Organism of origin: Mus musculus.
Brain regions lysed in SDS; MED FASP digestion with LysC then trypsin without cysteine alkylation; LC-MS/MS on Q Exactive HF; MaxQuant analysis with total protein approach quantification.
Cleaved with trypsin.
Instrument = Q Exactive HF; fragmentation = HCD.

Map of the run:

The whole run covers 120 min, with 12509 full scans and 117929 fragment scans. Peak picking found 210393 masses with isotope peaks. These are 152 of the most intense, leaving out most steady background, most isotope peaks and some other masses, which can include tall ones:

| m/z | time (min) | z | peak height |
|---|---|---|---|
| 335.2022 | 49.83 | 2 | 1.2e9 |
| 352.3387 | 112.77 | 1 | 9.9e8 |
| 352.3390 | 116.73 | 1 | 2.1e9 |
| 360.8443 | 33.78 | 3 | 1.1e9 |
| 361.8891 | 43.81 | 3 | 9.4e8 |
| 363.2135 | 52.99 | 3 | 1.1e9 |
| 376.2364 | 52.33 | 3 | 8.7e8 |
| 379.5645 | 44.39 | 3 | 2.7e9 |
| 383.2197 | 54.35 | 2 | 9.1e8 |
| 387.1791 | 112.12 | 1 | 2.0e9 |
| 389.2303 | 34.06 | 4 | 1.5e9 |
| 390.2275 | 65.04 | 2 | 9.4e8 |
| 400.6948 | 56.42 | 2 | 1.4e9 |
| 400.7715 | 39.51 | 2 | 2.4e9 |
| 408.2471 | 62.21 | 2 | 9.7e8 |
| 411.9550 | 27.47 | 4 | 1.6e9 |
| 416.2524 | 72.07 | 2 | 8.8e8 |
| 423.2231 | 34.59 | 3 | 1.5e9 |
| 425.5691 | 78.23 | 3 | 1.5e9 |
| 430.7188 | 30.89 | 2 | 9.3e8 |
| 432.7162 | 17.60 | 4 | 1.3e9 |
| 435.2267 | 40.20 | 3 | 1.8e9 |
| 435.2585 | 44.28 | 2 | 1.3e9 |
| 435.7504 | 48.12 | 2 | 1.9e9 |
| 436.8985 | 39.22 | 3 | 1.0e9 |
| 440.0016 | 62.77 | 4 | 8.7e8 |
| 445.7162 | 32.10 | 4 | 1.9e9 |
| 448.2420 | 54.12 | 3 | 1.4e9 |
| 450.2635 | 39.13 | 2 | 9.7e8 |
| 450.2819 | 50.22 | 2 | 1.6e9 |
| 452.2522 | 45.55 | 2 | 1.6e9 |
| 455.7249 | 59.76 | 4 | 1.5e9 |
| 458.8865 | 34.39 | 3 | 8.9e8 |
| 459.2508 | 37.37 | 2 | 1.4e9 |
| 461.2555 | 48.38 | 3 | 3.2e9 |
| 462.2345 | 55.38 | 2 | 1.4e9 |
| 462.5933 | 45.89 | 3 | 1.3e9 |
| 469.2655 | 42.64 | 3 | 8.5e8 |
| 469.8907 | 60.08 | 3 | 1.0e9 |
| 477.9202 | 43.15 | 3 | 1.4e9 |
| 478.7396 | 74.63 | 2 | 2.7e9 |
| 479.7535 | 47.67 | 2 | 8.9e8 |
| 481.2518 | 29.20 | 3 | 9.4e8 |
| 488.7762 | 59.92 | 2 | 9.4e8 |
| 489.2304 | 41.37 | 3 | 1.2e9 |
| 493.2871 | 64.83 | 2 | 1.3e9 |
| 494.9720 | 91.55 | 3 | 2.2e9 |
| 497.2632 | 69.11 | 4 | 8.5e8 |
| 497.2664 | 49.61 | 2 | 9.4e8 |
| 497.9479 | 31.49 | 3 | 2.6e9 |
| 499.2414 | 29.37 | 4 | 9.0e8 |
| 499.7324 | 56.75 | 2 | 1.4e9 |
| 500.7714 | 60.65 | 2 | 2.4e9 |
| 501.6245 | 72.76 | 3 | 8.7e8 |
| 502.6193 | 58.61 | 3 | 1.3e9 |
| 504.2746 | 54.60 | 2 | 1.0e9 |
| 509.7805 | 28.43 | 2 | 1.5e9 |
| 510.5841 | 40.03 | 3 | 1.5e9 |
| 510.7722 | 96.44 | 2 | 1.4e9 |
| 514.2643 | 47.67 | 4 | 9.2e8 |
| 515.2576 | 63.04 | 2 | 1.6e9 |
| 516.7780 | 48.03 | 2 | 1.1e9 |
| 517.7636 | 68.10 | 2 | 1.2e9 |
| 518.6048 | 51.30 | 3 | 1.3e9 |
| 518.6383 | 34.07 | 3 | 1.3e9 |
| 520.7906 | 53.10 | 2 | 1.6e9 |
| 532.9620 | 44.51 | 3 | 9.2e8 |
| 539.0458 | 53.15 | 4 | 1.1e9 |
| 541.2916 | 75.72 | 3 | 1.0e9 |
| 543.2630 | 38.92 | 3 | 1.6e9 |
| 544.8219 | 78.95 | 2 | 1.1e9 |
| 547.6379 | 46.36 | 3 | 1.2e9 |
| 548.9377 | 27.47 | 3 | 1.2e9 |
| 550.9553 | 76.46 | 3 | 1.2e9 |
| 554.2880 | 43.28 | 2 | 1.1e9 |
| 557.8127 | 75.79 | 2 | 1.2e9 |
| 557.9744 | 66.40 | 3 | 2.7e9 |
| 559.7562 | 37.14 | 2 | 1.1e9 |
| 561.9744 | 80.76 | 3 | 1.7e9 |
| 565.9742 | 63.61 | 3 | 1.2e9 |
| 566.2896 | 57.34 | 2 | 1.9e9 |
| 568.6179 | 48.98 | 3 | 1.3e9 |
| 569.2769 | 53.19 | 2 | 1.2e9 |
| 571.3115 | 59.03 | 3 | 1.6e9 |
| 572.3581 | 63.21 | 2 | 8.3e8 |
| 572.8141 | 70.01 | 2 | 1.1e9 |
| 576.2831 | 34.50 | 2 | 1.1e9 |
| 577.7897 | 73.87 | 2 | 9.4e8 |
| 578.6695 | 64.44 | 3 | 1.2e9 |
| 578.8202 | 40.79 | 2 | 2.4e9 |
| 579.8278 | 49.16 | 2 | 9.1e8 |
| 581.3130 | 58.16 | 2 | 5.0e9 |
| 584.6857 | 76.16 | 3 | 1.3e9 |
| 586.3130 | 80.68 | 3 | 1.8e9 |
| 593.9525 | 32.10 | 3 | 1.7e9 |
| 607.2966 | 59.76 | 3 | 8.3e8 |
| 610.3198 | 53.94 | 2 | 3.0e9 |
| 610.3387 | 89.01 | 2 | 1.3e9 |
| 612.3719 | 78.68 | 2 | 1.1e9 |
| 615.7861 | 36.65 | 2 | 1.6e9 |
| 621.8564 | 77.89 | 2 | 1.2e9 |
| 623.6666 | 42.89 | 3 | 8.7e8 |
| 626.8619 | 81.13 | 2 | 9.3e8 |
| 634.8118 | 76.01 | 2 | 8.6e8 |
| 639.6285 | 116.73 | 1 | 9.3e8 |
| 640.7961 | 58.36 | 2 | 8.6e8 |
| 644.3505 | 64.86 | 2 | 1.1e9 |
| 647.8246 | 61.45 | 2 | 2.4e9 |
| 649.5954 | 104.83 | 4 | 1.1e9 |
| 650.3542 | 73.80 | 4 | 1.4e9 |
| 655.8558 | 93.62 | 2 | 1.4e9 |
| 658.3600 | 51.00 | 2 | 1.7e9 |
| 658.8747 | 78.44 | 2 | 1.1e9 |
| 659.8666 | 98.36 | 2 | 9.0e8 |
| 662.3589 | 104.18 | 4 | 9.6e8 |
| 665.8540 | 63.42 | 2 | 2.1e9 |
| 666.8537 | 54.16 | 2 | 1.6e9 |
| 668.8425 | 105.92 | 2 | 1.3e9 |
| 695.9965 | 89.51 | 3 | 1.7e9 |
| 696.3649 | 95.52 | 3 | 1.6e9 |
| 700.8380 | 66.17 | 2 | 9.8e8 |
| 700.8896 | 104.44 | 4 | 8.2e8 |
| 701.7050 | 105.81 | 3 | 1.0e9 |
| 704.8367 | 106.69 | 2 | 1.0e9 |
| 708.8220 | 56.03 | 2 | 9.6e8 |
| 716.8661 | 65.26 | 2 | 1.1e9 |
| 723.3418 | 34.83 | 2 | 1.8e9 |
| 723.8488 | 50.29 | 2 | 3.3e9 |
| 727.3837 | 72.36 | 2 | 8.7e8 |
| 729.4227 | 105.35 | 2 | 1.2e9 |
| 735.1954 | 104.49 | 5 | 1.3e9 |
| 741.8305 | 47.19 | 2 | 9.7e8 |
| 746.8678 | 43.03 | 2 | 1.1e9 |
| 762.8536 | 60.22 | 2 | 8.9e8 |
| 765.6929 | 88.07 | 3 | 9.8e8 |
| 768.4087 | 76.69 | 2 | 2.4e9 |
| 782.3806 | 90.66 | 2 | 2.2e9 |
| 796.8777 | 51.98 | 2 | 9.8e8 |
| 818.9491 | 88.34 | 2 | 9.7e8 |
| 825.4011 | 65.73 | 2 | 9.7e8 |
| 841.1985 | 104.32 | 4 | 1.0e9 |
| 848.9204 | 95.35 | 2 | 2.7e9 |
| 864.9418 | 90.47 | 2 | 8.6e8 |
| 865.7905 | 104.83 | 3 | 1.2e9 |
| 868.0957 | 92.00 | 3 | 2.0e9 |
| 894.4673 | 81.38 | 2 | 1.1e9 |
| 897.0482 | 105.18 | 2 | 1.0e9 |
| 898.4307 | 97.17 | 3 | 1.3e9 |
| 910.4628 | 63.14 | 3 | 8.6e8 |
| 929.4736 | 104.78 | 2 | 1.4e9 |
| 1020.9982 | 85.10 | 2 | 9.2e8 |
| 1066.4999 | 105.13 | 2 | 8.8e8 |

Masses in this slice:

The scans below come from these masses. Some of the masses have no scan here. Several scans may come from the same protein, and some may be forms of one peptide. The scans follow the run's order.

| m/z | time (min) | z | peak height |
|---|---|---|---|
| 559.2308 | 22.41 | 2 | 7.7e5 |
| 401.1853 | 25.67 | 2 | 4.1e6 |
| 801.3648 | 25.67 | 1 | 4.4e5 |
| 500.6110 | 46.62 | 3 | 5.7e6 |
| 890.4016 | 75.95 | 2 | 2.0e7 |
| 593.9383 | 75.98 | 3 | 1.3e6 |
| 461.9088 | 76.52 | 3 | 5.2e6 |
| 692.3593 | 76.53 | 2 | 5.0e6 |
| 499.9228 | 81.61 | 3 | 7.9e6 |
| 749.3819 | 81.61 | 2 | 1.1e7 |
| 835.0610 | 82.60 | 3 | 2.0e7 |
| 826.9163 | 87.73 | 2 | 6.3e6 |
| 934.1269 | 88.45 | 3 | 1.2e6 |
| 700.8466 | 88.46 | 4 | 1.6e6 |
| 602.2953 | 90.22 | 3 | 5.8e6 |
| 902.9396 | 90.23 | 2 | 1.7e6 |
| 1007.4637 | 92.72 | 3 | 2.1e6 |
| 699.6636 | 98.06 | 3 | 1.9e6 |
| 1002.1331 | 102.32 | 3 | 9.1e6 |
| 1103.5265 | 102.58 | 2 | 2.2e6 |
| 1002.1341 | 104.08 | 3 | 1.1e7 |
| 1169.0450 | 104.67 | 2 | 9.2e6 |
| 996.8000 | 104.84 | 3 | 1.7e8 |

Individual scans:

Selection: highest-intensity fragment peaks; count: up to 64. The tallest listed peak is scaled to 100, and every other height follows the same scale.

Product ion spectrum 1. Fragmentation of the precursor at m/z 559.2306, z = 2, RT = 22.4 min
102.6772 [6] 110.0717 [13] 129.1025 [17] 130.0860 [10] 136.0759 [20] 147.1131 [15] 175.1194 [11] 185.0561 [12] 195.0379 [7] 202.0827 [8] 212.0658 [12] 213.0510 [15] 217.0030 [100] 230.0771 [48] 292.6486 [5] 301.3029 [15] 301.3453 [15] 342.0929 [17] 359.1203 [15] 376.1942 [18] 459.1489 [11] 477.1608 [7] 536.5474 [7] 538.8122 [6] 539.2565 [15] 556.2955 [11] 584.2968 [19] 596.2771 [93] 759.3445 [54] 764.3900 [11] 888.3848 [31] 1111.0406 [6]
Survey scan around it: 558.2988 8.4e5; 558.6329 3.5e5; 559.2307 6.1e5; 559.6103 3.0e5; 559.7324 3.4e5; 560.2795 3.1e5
Assignment: DNEYGYSNR - confident
Source protein: Glyceraldehyde-3-phosphate dehydrogenase (Gapdh, P16858) (or a close relative)
Fragment assignments: Imm-Y (136.0759); y1 (175.1194); a2 (202.0827); b2-18 (212.0658); b2-17 (213.0510); b2 (230.0771); b3-17 (342.0929); b3 (359.1203); y3 (376.1942); y4 (539.2565); y5 (596.2771); y6 (759.3445); y7 (888.3848)

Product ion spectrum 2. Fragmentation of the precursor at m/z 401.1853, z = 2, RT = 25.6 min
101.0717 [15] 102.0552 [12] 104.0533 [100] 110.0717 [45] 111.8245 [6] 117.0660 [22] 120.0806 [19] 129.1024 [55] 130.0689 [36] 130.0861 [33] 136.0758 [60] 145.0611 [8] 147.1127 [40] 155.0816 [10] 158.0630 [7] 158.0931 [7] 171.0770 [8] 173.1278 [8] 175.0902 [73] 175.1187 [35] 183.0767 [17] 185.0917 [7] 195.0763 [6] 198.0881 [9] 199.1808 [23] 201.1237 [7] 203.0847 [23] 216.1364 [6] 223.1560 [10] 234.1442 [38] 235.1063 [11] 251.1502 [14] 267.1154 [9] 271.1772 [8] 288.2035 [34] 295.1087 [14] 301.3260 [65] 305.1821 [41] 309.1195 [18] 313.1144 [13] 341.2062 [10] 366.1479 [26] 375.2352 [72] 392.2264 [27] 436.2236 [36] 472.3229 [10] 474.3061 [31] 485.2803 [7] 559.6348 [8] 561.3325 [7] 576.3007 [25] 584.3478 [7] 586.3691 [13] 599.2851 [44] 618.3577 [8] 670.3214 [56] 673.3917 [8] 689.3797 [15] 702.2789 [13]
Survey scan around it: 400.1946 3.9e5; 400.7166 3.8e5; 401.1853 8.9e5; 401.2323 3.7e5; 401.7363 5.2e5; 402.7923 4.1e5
Assignment: MAYMASK - confident
Source protein: Glyceraldehyde-3-phosphate dehydrogenase (Gapdh, P16858)
Fragment assignments: Imm-M (104.0533); y1-18 (129.1024); y1-17 (130.0861); Imm-Y (136.0758); y1 (147.1127); a2 (175.0902); b2 (203.0847); y2-18 (216.1364); y2 (234.1442); int AY (235.1063); int YM-28 (267.1154); int YM (295.1087); y3 (305.1821); b3 (366.1479); y4 (436.2236); y5 (599.2851); y6 (670.3214)

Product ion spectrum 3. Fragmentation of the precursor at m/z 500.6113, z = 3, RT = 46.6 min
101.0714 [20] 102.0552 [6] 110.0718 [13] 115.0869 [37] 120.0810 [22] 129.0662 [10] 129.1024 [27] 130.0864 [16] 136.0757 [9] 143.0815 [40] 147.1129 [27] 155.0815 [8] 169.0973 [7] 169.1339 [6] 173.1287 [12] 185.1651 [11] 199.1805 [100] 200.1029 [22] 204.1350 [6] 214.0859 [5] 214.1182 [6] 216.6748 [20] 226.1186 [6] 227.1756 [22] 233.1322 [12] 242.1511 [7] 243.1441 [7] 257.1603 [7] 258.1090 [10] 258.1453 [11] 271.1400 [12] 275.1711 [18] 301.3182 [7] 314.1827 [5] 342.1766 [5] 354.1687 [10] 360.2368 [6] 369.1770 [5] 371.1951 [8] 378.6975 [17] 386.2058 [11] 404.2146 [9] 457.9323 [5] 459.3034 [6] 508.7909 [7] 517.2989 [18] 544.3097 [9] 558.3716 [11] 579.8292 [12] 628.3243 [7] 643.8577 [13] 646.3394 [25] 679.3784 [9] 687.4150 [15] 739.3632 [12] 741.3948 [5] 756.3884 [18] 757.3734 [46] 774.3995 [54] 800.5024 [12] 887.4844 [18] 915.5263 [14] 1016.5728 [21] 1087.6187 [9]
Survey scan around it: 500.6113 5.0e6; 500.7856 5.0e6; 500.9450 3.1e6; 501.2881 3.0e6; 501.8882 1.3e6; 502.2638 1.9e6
Assignment: AAAGAAATDLEVVRGK - confident
Source protein: GPI-anchor transamidase component PIGS (Pigs, Q6PD26)
Fragment assignments: Imm-E (102.0552); a2 (115.0869); y1-18 (129.1024); y1-17 (130.0864); b2 (143.0815); y1 (147.1129); int AAG (200.1029); y2 (204.1350); b3 (214.1182); a4 (243.1441); b4 (271.1400); a5 (314.1827); b5 (342.1766); y3 (360.2368); y4 (459.3034); y9^2+ (508.7909); y10^2+ (544.3097); y5 (558.3716); y11^2+ (579.8292); y13^2+ (643.8577); y14^2+ (679.3784); y6 (687.4150); y7 (800.5024); y8 (915.5263); y9 (1016.5728); y10 (1087.6187)
Likely also present: LLQELEQK, 2+, precursor 500.79. Ions: b2 (227.1756); y2 (275.1711); y3 (404.2146); y4 (517.2989); y5 (646.3394); y6 (774.3995); y7 (887.4844)

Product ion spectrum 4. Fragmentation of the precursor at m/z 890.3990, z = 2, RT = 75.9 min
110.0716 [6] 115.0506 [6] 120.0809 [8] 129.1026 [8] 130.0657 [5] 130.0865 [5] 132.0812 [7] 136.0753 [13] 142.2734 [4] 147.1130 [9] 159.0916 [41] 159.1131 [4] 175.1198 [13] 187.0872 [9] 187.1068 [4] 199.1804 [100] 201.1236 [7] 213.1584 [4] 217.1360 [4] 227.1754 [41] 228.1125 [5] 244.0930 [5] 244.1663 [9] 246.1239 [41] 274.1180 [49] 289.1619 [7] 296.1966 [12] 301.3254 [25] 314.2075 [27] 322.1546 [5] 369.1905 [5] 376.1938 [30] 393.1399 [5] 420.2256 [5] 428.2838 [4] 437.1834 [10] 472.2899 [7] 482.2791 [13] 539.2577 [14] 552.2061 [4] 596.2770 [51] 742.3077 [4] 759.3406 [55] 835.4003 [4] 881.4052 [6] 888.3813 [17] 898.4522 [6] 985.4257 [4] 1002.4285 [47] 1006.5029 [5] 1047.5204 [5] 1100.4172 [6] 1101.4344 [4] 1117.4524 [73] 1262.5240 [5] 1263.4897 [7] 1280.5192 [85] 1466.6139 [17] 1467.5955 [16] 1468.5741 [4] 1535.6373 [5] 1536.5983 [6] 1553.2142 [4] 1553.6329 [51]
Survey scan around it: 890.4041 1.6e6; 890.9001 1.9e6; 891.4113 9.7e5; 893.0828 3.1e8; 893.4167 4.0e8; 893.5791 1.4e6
Against scan 1, this peptide measures about 662.34 Da heavier. Shared peaks include scan 1's y1, y3, y4, y5, y6 and y7.
Assignment: LISWYDNEYGYSNR - confident
Source protein: Glyceraldehyde-3-phosphate dehydrogenase (Gapdh, P16858)
Fragment assignments: Imm-Y (136.0753); Imm-W (159.0916); y1 (175.1198); a2 (199.1804); int IS (201.1236); b2 (227.1754); int NE (244.0930); int SW-28 (246.1239); int SW (274.1180); y2 (289.1619); b3-18 (296.1966); b3 (314.2075); y3 (376.1938); int YDN (393.1399); int SWY (437.1834); b4-18 (482.2791); y4 (539.2577); int SWYD (552.2061); y5 (596.2770); y6-17 (742.3077); y6 (759.3406); p-18^2+ (881.4052); y7 (888.3813); y8 (1002.4285); y9-17 (1100.4172); y9 (1117.4524); y10-17 (1263.4897); y10 (1280.5192); y12-17 (1536.5983); y12 (1553.6329)

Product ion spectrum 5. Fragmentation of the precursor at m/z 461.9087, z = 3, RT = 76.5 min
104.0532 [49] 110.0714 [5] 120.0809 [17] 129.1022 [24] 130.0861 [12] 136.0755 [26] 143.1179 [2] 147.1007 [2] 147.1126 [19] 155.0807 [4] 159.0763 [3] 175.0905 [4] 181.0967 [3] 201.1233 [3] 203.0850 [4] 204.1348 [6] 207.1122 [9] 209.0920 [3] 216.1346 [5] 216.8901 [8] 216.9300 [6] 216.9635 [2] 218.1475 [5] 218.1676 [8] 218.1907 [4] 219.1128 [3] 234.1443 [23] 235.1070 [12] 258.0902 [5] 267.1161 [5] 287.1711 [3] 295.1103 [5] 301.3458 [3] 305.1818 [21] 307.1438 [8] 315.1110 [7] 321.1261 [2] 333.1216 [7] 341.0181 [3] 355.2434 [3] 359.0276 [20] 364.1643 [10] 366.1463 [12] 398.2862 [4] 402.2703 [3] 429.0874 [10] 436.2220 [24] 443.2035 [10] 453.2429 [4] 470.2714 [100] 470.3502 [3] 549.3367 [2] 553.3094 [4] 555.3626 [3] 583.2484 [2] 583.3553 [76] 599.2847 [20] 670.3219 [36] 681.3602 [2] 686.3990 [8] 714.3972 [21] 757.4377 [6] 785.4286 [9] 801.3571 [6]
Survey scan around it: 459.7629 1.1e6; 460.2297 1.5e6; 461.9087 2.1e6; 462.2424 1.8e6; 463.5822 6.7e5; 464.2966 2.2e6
Relative to scan 2, this peptide measures about 582.35 Da heavier. Recurring here: scan 2's y1, y2, y3, y4, y5 and y6. Moved by the same mass: scan 2's b2 to 785.4286 (b7 here).
Assignment: RVVDLMAYMASK - confident
Source protein: Glyceraldehyde-3-phosphate dehydrogenase (Gapdh, P16858)
Fragment assignments: Imm-M (104.0532); b2-17^2+ (120.0809); y1-18 (129.1022); y1-17 (130.0861); Imm-Y (136.0755); y1 (147.1126); int AS (159.0763); int MA-28 (175.0905); int MA (203.0850); int AY-28 (207.1122); y2-18 (216.1346); y2 (234.1443); int AY (235.1070); int YM-28 (267.1161); y3-18 (287.1711); int YM (295.1103); y3 (305.1818); b3 (355.2434); int MAY (366.1463); y4 (436.2220); b4-17 (453.2429); b4 (470.2714); a5 (555.3626); b5 (583.3553); y5 (599.2847); y6 (670.3219); a6 (686.3990); b6 (714.3972); a7 (757.4377); b7 (785.4286); y7 (801.3571)

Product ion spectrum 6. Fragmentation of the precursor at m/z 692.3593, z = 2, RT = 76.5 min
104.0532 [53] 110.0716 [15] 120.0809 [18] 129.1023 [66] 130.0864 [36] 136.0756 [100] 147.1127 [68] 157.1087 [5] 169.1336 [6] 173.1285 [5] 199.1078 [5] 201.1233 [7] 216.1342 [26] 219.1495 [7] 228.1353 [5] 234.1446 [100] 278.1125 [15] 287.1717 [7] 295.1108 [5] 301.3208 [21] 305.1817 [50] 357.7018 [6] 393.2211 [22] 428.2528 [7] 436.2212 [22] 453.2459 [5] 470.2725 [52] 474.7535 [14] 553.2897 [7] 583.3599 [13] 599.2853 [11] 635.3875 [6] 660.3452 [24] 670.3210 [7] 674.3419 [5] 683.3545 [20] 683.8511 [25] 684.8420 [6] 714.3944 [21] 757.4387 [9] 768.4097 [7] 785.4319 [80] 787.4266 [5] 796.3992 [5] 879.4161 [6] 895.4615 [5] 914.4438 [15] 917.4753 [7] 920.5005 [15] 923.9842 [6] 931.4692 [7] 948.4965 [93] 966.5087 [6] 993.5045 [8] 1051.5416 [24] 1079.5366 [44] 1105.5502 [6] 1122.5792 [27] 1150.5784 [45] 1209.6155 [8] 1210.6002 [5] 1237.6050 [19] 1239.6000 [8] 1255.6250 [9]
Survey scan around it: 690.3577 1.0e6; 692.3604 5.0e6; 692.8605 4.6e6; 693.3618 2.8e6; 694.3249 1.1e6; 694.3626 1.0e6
The same neutral mass as scan 5, in a different charge state and at about the same time. The peaks in common include that scan's b6, b7, y1, y2, y3, y4, y5 and y6.
Assignment: RVVDLMAYMASK - confident
Source protein: Glyceraldehyde-3-phosphate dehydrogenase (Gapdh, P16858)
Fragment assignments: Imm-M (104.0532); y1-18 (129.1023); y1-17 (130.0864); Imm-Y (136.0756); y1 (147.1127); y2-18 (216.1342); y2 (234.1446); y3-18 (287.1717); int YM (295.1108); y3 (305.1817); b6^2+ (357.7018); b7^2+ (393.2211); y4 (436.2212); b4-17 (453.2459); b4 (470.2725); b8^2+ (474.7535); b5 (583.3599); y5 (599.2853); y6 (670.3210); p-18^2+ (683.3545); p-17^2+ (683.8511); b6 (714.3944); a7 (757.4387); b7-17 (768.4097); b7 (785.4319); y8 (914.4438); a8 (920.5005); b8-17 (931.4692); b8 (948.4965); a9 (1051.5416); b9 (1079.5366); a10 (1122.5792); b10 (1150.5784); a11 (1209.6155); b11 (1237.6050)

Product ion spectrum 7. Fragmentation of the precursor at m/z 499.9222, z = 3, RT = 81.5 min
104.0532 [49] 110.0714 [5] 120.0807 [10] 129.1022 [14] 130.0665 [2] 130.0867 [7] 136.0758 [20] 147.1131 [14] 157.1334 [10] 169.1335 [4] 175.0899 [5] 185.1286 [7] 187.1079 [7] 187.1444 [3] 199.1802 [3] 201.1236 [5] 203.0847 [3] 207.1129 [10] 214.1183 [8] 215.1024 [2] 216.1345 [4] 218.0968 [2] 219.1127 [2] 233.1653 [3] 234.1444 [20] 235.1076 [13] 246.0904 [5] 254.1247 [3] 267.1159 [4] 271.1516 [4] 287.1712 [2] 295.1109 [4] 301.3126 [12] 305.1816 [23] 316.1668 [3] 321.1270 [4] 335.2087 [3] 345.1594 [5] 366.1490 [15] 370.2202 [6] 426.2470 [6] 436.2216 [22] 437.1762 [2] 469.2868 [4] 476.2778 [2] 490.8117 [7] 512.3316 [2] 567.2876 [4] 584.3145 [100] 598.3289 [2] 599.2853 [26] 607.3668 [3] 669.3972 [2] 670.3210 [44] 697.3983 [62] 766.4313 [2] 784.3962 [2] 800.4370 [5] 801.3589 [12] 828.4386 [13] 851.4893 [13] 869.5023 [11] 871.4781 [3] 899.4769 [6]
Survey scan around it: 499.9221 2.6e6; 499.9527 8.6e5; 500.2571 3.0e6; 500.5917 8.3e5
Against scan 5, the neutral mass is about 114.04 Da heavier. Shared peaks include scan 5's y1, y2, y3, y4, y5, y6 and y7. Moved by the same mass: that scan's b3 to 469.2868 (b4 here), b4 to 584.3145 (b5 here), b5 to 697.3983 (b6 here), b6 to 828.4386 (b7 here), b7 to 899.4769 (b8 here).
Assignment: NRVVDLMAYMASK - confident
Source protein: Glyceraldehyde-3-phosphate dehydrogenase (Gapdh, P16858)
Fragment assignments: Imm-M (104.0532); y1-18 (129.1022); y1-17 (130.0867); Imm-Y (136.0758); y1 (147.1131); int MA-28 (175.0899); int VD-28 (187.1079); int MA (203.0847); int AY-28 (207.1129); int VD (215.1024); y2-18 (216.1345); y2 (234.1444); int AY (235.1076); b2-17 (254.1247); int YM-28 (267.1159); b2 (271.1516); y3-18 (287.1712); int YM (295.1109); y3 (305.1816); int LMA (316.1668); int MAY (366.1490); b3 (370.2202); y4 (436.2216); b4 (469.2868); b5-17 (567.2876); b5 (584.3145); y5 (599.2853); y6 (670.3210); b6 (697.3983); y7 (801.3589); b7 (828.4386); a8 (871.4781); b8 (899.4769)

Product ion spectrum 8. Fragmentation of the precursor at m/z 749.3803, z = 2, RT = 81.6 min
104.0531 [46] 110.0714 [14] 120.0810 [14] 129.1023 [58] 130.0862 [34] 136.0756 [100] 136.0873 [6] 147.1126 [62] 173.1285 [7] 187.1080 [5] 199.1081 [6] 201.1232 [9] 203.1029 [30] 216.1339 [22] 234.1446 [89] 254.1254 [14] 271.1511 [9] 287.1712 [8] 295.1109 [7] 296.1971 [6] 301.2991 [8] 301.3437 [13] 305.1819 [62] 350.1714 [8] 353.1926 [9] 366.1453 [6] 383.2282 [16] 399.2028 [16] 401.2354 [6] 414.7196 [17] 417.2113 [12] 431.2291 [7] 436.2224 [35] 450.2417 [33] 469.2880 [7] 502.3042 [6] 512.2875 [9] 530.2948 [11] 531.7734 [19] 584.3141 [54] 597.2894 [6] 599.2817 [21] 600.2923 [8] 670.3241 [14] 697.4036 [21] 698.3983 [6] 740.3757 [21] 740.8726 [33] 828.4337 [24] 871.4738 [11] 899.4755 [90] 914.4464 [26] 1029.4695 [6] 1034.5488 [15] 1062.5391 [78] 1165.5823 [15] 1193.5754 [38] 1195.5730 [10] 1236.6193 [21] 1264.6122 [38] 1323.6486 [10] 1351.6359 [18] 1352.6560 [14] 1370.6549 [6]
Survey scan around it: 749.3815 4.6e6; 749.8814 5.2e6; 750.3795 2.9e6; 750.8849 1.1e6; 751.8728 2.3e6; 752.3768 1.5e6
The same neutral mass as scan 7, at another charge and at about the same time. Recurring here: scan 7's b7, b8, y1, y2, y3, y4, y5 and y6.
Assignment: NRVVDLMAYMASK - confident
Source protein: Glyceraldehyde-3-phosphate dehydrogenase (Gapdh, P16858)
Fragment assignments: Imm-M (104.0531); y1-18 (129.1023); y1-17 (130.0862); Imm-Y (136.0756); y1 (147.1126); y2-18 (216.1339); y2 (234.1446); b2-17 (254.1254); b2 (271.1511); y3-18 (287.1712); int YM (295.1109); y3 (305.1819); b3-17 (353.1926); int MAY (366.1453); b7^2+ (414.7196); y4 (436.2224); b8^2+ (450.2417); b4 (469.2880); b9^2+ (531.7734); b5 (584.3141); b10^2+ (597.2894); y5 (599.2817); y6 (670.3241); b6 (697.4036); p-18^2+ (740.3757); p-17^2+ (740.8726); b7 (828.4337); b8 (899.4755); y8 (914.4464); y9 (1029.4695); a9 (1034.5488); b9 (1062.5391); a10 (1165.5823); b10 (1193.5754); a11 (1236.6193); b11 (1264.6122); a12 (1323.6486); b12 (1351.6359)

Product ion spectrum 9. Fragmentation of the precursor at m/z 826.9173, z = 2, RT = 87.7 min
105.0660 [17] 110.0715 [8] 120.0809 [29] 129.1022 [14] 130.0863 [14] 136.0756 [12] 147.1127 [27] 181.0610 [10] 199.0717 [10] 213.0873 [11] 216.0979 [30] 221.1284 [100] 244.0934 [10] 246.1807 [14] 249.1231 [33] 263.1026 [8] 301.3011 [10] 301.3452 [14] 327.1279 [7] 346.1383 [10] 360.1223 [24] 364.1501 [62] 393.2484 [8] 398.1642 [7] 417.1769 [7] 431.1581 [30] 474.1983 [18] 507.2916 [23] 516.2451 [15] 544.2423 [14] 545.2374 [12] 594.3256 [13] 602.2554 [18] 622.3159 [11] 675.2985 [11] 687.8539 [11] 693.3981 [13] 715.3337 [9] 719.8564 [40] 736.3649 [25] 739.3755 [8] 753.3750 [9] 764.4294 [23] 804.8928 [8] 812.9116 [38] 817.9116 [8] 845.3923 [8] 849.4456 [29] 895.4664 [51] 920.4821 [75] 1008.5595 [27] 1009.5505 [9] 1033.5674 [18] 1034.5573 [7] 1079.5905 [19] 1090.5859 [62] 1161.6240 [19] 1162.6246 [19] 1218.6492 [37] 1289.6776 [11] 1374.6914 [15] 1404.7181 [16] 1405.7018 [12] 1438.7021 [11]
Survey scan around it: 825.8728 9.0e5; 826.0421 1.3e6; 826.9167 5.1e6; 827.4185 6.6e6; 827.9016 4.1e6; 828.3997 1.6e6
Assignment: TFDAGAGIALNDNFVK - confident
Source protein: Glyceraldehyde-3-phosphate dehydrogenase (Gapdh, P16858)
Fragment assignments: Imm-F (120.0809); y1-18 (129.1022); y1-17 (130.0863); y1 (147.1127); a2 (221.1284); int DAG (244.0934); y2 (246.1807); b2 (249.1231); int FD (263.1026); b3-18 (346.1383); b3 (364.1501); y3 (393.2484); b4-18 (417.1769); b5-18 (474.1983); y4 (507.2916); b6-18 (545.2374); b7-18 (602.2554); y5 (622.3159); b8-18 (715.3337); y6 (736.3649); p-18^2+ (817.9116); y7 (849.4456); y8 (920.4821); y9 (1033.5674); y10 (1090.5859); y11 (1161.6240); y11 13C (1162.6246); y12 (1218.6492); y13 (1289.6776); y14 (1404.7181)

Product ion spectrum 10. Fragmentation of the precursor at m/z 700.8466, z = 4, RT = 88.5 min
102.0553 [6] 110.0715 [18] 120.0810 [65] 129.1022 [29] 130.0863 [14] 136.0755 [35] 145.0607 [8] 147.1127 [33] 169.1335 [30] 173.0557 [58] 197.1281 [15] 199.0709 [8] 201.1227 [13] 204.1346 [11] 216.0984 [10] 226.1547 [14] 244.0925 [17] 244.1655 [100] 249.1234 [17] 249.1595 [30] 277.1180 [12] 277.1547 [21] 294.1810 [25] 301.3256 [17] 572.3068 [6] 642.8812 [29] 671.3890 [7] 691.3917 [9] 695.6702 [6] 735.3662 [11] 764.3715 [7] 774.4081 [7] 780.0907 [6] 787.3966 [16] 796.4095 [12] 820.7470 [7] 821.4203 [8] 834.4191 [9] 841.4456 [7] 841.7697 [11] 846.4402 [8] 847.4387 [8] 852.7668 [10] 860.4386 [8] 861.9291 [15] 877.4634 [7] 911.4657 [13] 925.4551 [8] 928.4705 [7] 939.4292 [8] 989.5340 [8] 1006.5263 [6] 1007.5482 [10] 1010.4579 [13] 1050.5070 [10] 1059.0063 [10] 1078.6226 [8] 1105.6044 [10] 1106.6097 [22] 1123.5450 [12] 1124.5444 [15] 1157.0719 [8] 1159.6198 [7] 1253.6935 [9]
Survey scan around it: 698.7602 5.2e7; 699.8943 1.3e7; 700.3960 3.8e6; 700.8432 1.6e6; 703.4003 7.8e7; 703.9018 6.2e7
Assignment: DGAPVATNAFHSPRWGGIMVYNVDPK selected as M+1 - probable; or DGAPVATN(+0.98)AFHSPRWGGIMVYNVDPK - unlikely
Either deamidation, or the instrument picked a heavier isotope.
Source protein: GPI-anchor transamidase component PIGS (Pigs, Q6PD26)
Fragment assignments (best match): Imm-H (110.0715); Imm-F (120.0810); y1-18 (129.1022); y1-17 (130.0863); Imm-Y (136.0755); a2 (145.0607); y1 (147.1127); int PV-28 (169.1335); b2 (173.0557); int PV (197.1281); a3 (216.0984); y2-18 (226.1547); b3 (244.0925); y2 (244.1655); y5 (572.3068); y6 (735.3662); y21^3+ (787.3966); y23^3+ (852.7668); y16^2+ (928.4705)

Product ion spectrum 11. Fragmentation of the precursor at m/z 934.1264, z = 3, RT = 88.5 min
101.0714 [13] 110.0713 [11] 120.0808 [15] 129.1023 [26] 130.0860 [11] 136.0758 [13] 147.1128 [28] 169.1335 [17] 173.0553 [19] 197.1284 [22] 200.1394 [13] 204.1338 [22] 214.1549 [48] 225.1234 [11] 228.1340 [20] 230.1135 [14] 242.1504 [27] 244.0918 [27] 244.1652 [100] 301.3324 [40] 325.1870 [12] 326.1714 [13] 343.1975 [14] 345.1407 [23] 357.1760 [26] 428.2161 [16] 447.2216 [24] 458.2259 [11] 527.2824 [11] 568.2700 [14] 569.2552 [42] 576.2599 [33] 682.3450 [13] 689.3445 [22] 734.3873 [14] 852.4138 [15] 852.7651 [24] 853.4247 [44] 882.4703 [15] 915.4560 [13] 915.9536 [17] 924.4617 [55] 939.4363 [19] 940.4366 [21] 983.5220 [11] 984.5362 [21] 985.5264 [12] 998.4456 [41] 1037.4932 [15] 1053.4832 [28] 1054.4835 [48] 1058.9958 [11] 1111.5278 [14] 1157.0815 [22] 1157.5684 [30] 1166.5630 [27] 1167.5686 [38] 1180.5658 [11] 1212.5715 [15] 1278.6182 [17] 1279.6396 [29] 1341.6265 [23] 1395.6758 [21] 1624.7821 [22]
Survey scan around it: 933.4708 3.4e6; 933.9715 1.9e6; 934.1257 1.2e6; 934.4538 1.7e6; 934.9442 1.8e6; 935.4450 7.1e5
Assignment: DGAPVATNAFHSPRWGGIMVYNVDPK selected as M+1 - possible
Source protein: GPI-anchor transamidase component PIGS (Pigs, Q6PD26), if the peptide is right
Fragment assignments: Imm-H (110.0713); Imm-F (120.0808); y1-18 (129.1023); y1-17 (130.0860); Imm-Y (136.0758); y1 (147.1128); b2 (173.0553); int GGI (228.1340); b3 (244.0918); y2 (244.1652); int GAPV (325.1870); b12-17^2+ (576.2599); b17-18^2+ (852.4138); y23^3+ (852.7651); y21^2+ (1180.5658); b23-17^2+ (1212.5715); b24^2+ (1278.6182)

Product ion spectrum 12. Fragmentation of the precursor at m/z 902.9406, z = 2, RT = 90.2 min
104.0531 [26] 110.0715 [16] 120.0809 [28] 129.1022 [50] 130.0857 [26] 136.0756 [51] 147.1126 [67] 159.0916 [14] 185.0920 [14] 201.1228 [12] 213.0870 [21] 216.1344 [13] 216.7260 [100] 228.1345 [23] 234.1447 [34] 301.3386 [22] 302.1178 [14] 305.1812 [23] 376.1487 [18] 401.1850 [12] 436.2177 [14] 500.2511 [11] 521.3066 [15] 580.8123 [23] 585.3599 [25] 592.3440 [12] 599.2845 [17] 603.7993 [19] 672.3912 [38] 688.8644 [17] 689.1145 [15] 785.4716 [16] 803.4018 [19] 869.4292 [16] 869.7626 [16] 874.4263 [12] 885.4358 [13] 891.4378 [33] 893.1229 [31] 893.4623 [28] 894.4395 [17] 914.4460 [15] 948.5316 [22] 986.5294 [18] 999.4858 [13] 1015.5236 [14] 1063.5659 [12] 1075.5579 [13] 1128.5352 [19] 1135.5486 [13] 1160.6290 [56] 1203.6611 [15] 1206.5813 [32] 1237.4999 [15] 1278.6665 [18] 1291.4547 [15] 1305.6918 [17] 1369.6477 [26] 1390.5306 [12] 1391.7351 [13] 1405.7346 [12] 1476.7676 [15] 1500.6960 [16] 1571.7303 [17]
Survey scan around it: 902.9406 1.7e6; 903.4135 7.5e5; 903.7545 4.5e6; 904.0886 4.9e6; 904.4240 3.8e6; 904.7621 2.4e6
Against scan 8, the neutral mass is about 307.12 Da heavier. Recurring here: scan 8's y1, y2, y3, y4, y5 and y8. Moved by the same mass, divided by the ion's charge: scan 8's b5 to 891.4378 (b8 here), b7 to 1135.5486 (b10 here), b8 to 1206.5813 (b11 here), b8^2+ to 603.7993 (b11^2+ here), b9 to 1369.6477 (b12 here).
Assignment: GYSNRVVDLMAYMASK - confident
Source protein: Glyceraldehyde-3-phosphate dehydrogenase (Gapdh, P16858)
Fragment assignments: Imm-M (104.0531); y1-18 (129.1022); y1-17 (130.0857); Imm-Y (136.0756); y1 (147.1126); y2-18 (216.1344); y2 (234.1447); y3 (305.1812); y4 (436.2177); y5 (599.2845); b11^2+ (603.7993); y15^2+ (874.4263); b8 (891.4378); y8 (914.4460); y10 (1128.5352); b10 (1135.5486); b11 (1206.5813); b12 (1369.6477); b13 (1500.6960); b14 (1571.7303)

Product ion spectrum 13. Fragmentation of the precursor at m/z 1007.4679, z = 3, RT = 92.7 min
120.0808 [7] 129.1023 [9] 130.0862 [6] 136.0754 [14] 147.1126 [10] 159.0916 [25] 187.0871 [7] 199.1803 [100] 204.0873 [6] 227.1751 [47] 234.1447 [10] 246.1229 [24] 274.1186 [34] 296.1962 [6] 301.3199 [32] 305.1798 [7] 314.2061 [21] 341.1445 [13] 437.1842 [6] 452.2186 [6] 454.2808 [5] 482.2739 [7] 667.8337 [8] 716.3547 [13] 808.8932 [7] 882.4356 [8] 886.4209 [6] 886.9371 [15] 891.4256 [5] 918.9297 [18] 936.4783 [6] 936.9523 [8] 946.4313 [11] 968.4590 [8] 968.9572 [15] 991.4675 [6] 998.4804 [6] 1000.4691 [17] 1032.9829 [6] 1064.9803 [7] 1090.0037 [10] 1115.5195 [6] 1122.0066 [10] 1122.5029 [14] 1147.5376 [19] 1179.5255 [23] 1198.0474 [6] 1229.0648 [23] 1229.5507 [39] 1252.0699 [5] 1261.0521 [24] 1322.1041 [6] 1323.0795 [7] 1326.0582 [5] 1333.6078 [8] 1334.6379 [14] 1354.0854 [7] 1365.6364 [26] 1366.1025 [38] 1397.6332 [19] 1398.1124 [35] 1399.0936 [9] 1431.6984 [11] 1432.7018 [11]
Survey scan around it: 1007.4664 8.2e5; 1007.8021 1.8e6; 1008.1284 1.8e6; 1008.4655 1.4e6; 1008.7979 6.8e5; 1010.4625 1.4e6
Compared with scan 12, the neutral mass is about 1215.52 Da heavier. Recurring here: scan 12's y1, y2 and y3.
Assignment: LISWYDNEYGYSNRVVDLM(+15.99)AYM(+15.99)ASK - confident
Source protein: Glyceraldehyde-3-phosphate dehydrogenase (Gapdh, P16858)
Fragment assignments: y1-18 (129.1023); y1-17 (130.0862); Imm-Y (136.0754); y1 (147.1126); Imm-W (159.0916); a2 (199.1803); b2 (227.1751); y2 (234.1447); int SW-28 (246.1229); int SW (274.1186); b3-18 (296.1962); y3 (305.1798); b3 (314.2061); int SWY (437.1842); y4 (452.2186); b4-18 (482.2739); y14^2+ (808.8932); y8-64 (882.4356); y16-64^2+ (886.9371); y16^2+ (918.9297); y8 (946.4313); y17-64^2+ (968.4590); y17-64^2+ 13C (968.9572); y17-18^2+ (991.4675); y17^2+ (1000.4691); y18-64^2+ (1032.9829); y18^2+ (1064.9803); y19-64^2+ (1090.0037); y19^2+ (1122.0066); y19^2+ 13C (1122.5029); y20^2+ (1179.5255); y21-18^2+ (1252.0699); y21^2+ (1261.0521); y22^2+ (1354.0854); y23^2+ (1397.6332)

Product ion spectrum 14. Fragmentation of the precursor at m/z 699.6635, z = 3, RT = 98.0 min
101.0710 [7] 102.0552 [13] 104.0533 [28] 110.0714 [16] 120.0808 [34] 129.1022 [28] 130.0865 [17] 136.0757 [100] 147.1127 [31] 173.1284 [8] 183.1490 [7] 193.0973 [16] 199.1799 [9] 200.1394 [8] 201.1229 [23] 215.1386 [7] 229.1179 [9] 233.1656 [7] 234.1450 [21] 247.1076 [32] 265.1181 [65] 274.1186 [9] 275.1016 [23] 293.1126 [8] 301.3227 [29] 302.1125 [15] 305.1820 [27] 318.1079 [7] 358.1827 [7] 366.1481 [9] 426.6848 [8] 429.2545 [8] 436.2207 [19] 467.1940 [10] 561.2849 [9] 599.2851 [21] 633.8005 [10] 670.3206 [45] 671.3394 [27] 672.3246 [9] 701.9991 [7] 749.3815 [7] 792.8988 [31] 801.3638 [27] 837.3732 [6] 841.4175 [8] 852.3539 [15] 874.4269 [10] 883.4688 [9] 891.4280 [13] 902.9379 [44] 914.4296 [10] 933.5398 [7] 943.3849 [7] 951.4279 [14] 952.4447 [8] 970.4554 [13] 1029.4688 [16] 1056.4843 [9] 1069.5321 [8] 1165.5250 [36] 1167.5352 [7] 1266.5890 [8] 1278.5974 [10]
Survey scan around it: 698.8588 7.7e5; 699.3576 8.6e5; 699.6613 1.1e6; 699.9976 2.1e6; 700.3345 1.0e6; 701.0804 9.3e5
Relative to scan 12, this peptide measures about 292.10 Da heavier. Recurring here: scan 12's y1, y2, y3, y4, y5 and y15^2+.
Assignment: EYGYSNRVVDLMAYMASK - confident
Source protein: Glyceraldehyde-3-phosphate dehydrogenase (Gapdh, P16858)
Fragment assignments: a1 (102.0552); Imm-M (104.0533); y1-18 (129.1022); y1-17 (130.0865); Imm-Y (136.0757); y1 (147.1127); int DL-28 (201.1229); int DL (229.1179); y2 (234.1450); a2 (265.1181); b2-18 (275.1016); b2 (293.1126); y3 (305.1820); int SNR (358.1827); int MAY (366.1481); b7-18^2+ (426.6848); y4 (436.2207); y5 (599.2851); y6 (670.3206); y13^2+ (749.3815); y14^2+ (792.8988); y7 (801.3638); b7-18 (852.3539); y15^2+ (874.4269); y16^2+ (902.9379); b8-18 (951.4279); y9 (1029.4688); b10-18 (1165.5250); b11-18 (1278.5974)

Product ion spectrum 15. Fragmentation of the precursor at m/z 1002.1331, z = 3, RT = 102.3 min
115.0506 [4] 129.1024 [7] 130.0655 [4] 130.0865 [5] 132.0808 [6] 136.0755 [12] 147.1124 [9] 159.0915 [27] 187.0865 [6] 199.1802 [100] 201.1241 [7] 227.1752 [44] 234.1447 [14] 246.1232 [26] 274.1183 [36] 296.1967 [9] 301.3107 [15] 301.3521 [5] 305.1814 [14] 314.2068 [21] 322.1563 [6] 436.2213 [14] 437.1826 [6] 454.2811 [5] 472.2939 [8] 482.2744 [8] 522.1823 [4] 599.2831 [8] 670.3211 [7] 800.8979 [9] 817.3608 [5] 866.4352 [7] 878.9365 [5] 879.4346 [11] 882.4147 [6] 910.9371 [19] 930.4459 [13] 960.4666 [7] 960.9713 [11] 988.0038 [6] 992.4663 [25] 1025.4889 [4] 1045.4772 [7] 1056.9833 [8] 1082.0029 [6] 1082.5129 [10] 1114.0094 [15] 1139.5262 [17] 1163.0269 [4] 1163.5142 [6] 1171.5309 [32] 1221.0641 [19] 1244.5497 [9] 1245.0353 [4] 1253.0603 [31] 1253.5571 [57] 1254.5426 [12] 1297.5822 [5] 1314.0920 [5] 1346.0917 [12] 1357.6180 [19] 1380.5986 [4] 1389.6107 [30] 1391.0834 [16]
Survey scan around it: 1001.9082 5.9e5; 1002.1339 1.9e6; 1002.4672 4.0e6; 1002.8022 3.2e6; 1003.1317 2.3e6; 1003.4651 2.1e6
Against scan 13, the neutral mass is about 16.00 Da lighter. Shared peaks include scan 13's b2, b3, y1, y2 and y3. Shifted by that mass, divided by the ion's charge: that scan's y4 to 436.2213, y8 to 930.4459, y14^2+ to 800.8979, y16^2+ to 910.9371, y17^2+ to 992.4663.
Assignment: LISWYDNEYGYSNRVVDLM(+15.99)AYMASK - confident
Source protein: Glyceraldehyde-3-phosphate dehydrogenase (Gapdh, P16858)
Fragment assignments: y1-18 (129.1024); y1-17 (130.0865); Imm-Y (136.0755); y1 (147.1124); Imm-W (159.0915); a2 (199.1802); int IS (201.1241); b2 (227.1752); y2 (234.1447); int SW-28 (246.1232); int SW (274.1183); b3-18 (296.1967); y3 (305.1814); b3 (314.2068); y4 (436.2213); int SWY (437.1826); b4-18 (482.2744); int YDNE (522.1823); y5 (599.2831); y6 (670.3211); y14^2+ (800.8979); y7 (817.3608); y16-64^2+ (878.9365); y15^2+ (882.4147); y16^2+ (910.9371); y8 (930.4459); y17-64^2+ (960.4666); y17-64^2+ 13C (960.9713); y17^2+ (992.4663); y9 (1045.4772); y18^2+ (1056.9833); y19^2+ (1114.0094); y20-64^2+ (1139.5262); y20^2+ (1171.5309); y21-17^2+ (1244.5497); y21^2+ (1253.0603); y21^2+ 13C (1253.5571); y22-64^2+ (1314.0920); y22^2+ (1346.0917); y23-64^2+ (1357.6180); y23-18^2+ (1380.5986); y23^2+ (1389.6107)

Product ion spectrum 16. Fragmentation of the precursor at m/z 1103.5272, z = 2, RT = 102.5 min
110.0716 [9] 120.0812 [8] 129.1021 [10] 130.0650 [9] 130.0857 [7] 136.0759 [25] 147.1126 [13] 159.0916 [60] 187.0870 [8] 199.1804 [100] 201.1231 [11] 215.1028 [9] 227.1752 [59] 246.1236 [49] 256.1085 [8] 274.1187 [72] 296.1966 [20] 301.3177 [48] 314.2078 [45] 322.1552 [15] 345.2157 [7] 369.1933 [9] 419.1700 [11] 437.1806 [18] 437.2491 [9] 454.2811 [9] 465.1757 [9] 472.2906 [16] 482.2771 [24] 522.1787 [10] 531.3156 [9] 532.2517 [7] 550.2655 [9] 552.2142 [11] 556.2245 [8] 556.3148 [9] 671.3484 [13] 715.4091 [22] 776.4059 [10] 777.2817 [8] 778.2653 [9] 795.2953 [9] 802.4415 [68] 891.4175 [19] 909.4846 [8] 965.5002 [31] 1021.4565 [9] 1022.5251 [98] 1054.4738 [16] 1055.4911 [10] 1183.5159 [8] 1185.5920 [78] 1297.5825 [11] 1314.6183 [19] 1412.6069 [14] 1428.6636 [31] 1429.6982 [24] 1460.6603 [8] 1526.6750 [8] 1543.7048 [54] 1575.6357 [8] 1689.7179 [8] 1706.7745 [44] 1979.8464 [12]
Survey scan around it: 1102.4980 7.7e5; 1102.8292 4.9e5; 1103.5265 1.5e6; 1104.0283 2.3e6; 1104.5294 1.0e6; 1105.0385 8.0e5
Compared with scan 4, this peptide measures about 426.26 Da heavier. Recurring here: that scan's b2 and b3. Moved by the same mass: that scan's y2 to 715.4091 (y6 here), y3 to 802.4415 (y7 here), y4 to 965.5002 (y8 here), y5 to 1022.5251 (y9 here), y6 to 1185.5920 (y10 here).
Assignment: LISWYDNEYGYSNRVVDL - confident
Source protein: Glyceraldehyde-3-phosphate dehydrogenase (Gapdh, P16858)
Fragment assignments: Imm-Y (136.0759); Imm-W (159.0916); a2 (199.1804); int IS (201.1231); int VD (215.1028); b2 (227.1752); int SW-28 (246.1236); int SW-18 (256.1085); int SW (274.1187); b3-18 (296.1966); b3 (314.2078); int SWY-18 (419.1700); int SWY (437.1806); int WYD (465.1757); b4-18 (482.2771); int YDNE (522.1787); int ISWY (550.2655); y6 (715.4091); y7 (802.4415); y8 (965.5002); b8 (1021.4565); y9 (1022.5251); y10 (1185.5920); y11-17 (1297.5825); y11 (1314.6183); y12 (1428.6636); y13-17 (1526.6750); y13 (1543.7048); y14-17 (1689.7179); y14 (1706.7745); y16 (1979.8464)

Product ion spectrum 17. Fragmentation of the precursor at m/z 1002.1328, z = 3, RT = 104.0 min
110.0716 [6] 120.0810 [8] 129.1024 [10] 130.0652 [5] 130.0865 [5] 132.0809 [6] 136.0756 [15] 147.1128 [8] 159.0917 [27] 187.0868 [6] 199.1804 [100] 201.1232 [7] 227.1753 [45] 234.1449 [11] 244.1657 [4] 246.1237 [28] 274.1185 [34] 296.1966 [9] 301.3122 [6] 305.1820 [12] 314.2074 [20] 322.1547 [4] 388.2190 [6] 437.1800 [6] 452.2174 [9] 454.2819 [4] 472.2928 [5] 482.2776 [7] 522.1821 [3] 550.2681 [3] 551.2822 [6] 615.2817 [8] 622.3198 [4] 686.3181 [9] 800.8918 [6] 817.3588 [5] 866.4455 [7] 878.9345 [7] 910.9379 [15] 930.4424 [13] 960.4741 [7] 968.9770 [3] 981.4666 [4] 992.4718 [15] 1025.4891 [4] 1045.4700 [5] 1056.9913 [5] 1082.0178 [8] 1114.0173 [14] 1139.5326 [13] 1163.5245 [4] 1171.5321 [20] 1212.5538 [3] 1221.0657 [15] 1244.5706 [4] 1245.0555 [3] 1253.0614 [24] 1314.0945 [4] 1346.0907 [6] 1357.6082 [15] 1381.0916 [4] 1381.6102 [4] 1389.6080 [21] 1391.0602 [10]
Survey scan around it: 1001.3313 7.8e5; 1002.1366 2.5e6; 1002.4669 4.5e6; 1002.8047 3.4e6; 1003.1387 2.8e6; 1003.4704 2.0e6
The same precursor as scan 15, but 2 min later. A modification may sit on another residue here, which would move the fragments between the two sites. The peaks in common include that scan's y16^2+, y17^2+, y18^2+, y19^2+, y20^2+, y21^2+, y22^2+ and y23^2+.
Assignment: LISWYDNEYGYSNRVVDLMAYM(+15.99)ASK - confident
Source protein: Glyceraldehyde-3-phosphate dehydrogenase (Gapdh, P16858)
Fragment assignments: y1-18 (129.1024); y1-17 (130.0865); Imm-Y (136.0756); y1 (147.1128); Imm-W (159.0917); a2 (199.1804); int IS (201.1232); b2 (227.1753); y2 (234.1449); int SW-28 (246.1237); int SW (274.1185); b3-18 (296.1966); y3 (305.1820); b3 (314.2074); y4-64 (388.2190); int SWY (437.1800); y4 (452.2174); b4-18 (482.2776); int YDNE (522.1821); int ISWY (550.2681); y5-64 (551.2822); y5 (615.2817); y6-64 (622.3198); y6 (686.3181); y14^2+ (800.8918); y7 (817.3588); y8-64 (866.4455); y16-64^2+ (878.9345); y16^2+ (910.9379); y8 (930.4424); y17-64^2+ (960.4741); y9-64 (981.4666); y17^2+ (992.4718); y9 (1045.4700); y18^2+ (1056.9913); y19-64^2+ (1082.0178); y19^2+ (1114.0173); y20-64^2+ (1139.5326); y20^2+ (1171.5321); y21-64^2+ (1221.0657); y21^2+ (1253.0614); y22-64^2+ (1314.0945); y22^2+ (1346.0907); y23-64^2+ (1357.6082); y23-17^2+ (1381.0916); y23^2+ (1389.6080)

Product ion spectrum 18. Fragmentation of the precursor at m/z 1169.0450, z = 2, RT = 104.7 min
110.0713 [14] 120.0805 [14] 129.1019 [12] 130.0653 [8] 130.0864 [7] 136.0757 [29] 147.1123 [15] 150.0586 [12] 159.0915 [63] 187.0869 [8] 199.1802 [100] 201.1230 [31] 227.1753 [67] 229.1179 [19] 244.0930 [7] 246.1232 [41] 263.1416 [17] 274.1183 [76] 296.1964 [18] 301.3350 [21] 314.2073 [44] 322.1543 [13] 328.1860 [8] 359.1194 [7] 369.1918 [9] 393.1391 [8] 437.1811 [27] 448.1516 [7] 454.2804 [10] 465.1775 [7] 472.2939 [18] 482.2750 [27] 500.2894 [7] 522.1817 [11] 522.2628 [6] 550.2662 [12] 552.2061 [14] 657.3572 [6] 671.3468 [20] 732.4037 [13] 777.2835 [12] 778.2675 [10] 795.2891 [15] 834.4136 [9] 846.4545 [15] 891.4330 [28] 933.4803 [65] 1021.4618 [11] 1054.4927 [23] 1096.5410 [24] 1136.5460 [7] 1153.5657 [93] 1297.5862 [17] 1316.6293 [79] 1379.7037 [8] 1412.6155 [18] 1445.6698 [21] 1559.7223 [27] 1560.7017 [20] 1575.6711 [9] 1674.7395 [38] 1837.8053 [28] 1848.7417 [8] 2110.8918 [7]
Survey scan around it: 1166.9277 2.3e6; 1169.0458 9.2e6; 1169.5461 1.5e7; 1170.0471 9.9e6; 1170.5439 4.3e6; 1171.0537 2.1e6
Compared with scan 16, this peptide measures about 131.04 Da heavier. Recurring here: that scan's b2, b3 and b8. Moved by the same mass: scan 16's y6 to 846.4545 (y7 here), y7 to 933.4803 (y8 here), y8 to 1096.5410 (y9 here), y9 to 1153.5657 (y10 here), y10 to 1316.6293 (y11 here).
Assignment: LISWYDNEYGYSNRVVDLM - confident
Source protein: Glyceraldehyde-3-phosphate dehydrogenase (Gapdh, P16858)
Fragment assignments: Imm-Y (136.0757); y1 (150.0586); Imm-W (159.0915); a2 (199.1802); int IS (201.1230); b2 (227.1753); int DL (229.1179); int NE (244.0930); int SW-28 (246.1232); y2 (263.1416); int SW (274.1183); b3-18 (296.1964); b3 (314.2073); int VDL (328.1860); int DNE (359.1194); int YDN (393.1391); int SWY (437.1811); int WYD (465.1775); a4 (472.2939); b4-18 (482.2750); b4 (500.2894); int YDNE (522.1817); int ISWY (550.2662); int SWYD (552.2061); y6 (732.4037); y7 (846.4545); y8 (933.4803); b8 (1021.4618); y9 (1096.5410); y10-17 (1136.5460); y10 (1153.5657); y11 (1316.6293); y12 (1445.6698); y13 (1559.7223); y14 (1674.7395); y15 (1837.8053)

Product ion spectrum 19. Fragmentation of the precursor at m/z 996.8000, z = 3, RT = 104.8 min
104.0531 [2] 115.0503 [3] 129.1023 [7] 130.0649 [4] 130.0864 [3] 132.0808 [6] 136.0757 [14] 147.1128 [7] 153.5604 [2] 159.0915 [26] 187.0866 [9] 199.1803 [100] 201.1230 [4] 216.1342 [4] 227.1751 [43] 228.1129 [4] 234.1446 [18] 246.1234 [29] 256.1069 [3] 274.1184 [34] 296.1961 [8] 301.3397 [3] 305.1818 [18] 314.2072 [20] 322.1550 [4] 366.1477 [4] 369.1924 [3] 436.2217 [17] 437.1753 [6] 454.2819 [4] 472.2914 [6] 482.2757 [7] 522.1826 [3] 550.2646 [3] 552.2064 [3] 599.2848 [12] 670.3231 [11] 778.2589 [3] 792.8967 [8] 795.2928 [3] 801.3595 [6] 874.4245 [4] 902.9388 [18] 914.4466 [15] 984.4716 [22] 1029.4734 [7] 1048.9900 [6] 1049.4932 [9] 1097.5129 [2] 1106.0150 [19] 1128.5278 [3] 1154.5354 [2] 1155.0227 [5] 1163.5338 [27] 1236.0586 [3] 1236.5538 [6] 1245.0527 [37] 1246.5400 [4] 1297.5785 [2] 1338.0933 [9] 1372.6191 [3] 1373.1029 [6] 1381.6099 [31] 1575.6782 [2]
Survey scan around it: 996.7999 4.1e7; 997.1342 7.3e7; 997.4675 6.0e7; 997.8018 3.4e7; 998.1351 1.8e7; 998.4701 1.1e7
Relative to scan 17, this peptide measures about 16.00 Da lighter. Recurring here: scan 17's b2, b3, y1, y2 and y3. Moved by the same mass: that scan's y4 to 436.2217, y5 to 599.2848, y6 to 670.3231, y7 to 801.3595, y8 to 914.4466.
Assignment: LISWYDNEYGYSNRVVDLMAYMASK - confident
Source protein: Glyceraldehyde-3-phosphate dehydrogenase (Gapdh, P16858)
Fragment assignments: Imm-M (104.0531); y1-18 (129.1023); y1-17 (130.0864); Imm-Y (136.0757); y1 (147.1128); Imm-W (159.0915); a2 (199.1803); int IS (201.1230); y2-18 (216.1342); b2 (227.1751); y2 (234.1446); int SW-28 (246.1234); int SW-18 (256.1069); int SW (274.1184); b3-18 (296.1961); y3 (305.1818); b3 (314.2072); int MAY (366.1477); y4 (436.2217); b4-18 (482.2757); int YDNE (522.1826); int ISWY (550.2646); int SWYD (552.2064); y5 (599.2848); y6 (670.3231); y14^2+ (792.8967); y7 (801.3595); y15^2+ (874.4245); y16^2+ (902.9388); y8 (914.4466); y17^2+ (984.4716); y9 (1029.4734); y18^2+ (1048.9900); y18^2+ 13C (1049.4932); y19^2+ (1106.0150); y20-17^2+ (1155.0227); y20^2+ (1163.5338); y21-18^2+ (1236.0586); y21-17^2+ (1236.5538); y21^2+ (1245.0527); y22^2+ (1338.0933); y23-18^2+ (1372.6191); y23-17^2+ (1373.1029); y23^2+ (1381.6099)

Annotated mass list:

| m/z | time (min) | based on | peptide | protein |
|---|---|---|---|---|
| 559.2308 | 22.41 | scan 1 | DNEYGYSNR | Gapdh (or a close relative) |
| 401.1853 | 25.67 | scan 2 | MAYMASK | Gapdh |
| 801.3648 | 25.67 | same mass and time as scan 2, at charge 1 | MAYMASK | Gapdh |
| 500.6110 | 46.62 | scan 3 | AAAGAAATDLEVVRGK | Pigs |
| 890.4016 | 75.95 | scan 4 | LISWYDNEYGYSNR | Gapdh |
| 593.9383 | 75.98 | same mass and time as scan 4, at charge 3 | LISWYDNEYGYSNR | Gapdh |
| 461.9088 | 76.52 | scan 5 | RVVDLMAYMASK | Gapdh |
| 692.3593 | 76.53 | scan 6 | RVVDLMAYMASK | Gapdh |
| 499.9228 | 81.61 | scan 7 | NRVVDLMAYMASK | Gapdh |
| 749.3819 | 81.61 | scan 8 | NRVVDLMAYMASK | Gapdh |
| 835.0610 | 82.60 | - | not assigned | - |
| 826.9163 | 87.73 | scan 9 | TFDAGAGIALNDNFVK | Gapdh |
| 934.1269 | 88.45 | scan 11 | DGAPVATNAFHSPRWGGIMVYNVDPK selected as M+1 (uncertain) | Pigs, if the peptide is right |
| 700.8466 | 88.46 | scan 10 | DGAPVATNAFHSPRWGGIMVYNVDPK selected as M+1 | Pigs |
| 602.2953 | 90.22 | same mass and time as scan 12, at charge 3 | GYSNRVVDLMAYMASK | Gapdh |
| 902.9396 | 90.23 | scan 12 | GYSNRVVDLMAYMASK | Gapdh |
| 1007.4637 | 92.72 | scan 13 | LISWYDNEYGYSNRVVDLM(+15.99)AYM(+15.99)ASK | Gapdh |
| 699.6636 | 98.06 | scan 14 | EYGYSNRVVDLMAYMASK | Gapdh |
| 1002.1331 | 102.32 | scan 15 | LISWYDNEYGYSNRVVDLM(+15.99)AYMASK | Gapdh |
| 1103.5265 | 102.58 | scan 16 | LISWYDNEYGYSNRVVDL | Gapdh |
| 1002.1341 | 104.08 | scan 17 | LISWYDNEYGYSNRVVDLMAYM(+15.99)ASK | Gapdh |
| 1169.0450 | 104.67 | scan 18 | LISWYDNEYGYSNRVVDLM | Gapdh |
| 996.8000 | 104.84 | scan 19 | LISWYDNEYGYSNRVVDLMAYMASK | Gapdh |

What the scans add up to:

- Scans 1, 2, 4, 5, 6, 7, 8, 9, 12, 13, 14, 15, 16, 17, 18 and 19: 11 peptides of Glyceraldehyde-3-phosphate dehydrogenase (Gapdh, P16858). These scans cover residues 292-332 of its 333 residues. 1 of the peptides could also come from a close relative.
- Scans 3 and 10: 2 peptides of GPI-anchor transamidase component PIGS (Pigs, Q6PD26). These scans cover residues 2-17 and 342-367 of its 555 residues. Scan 11 may belong here too.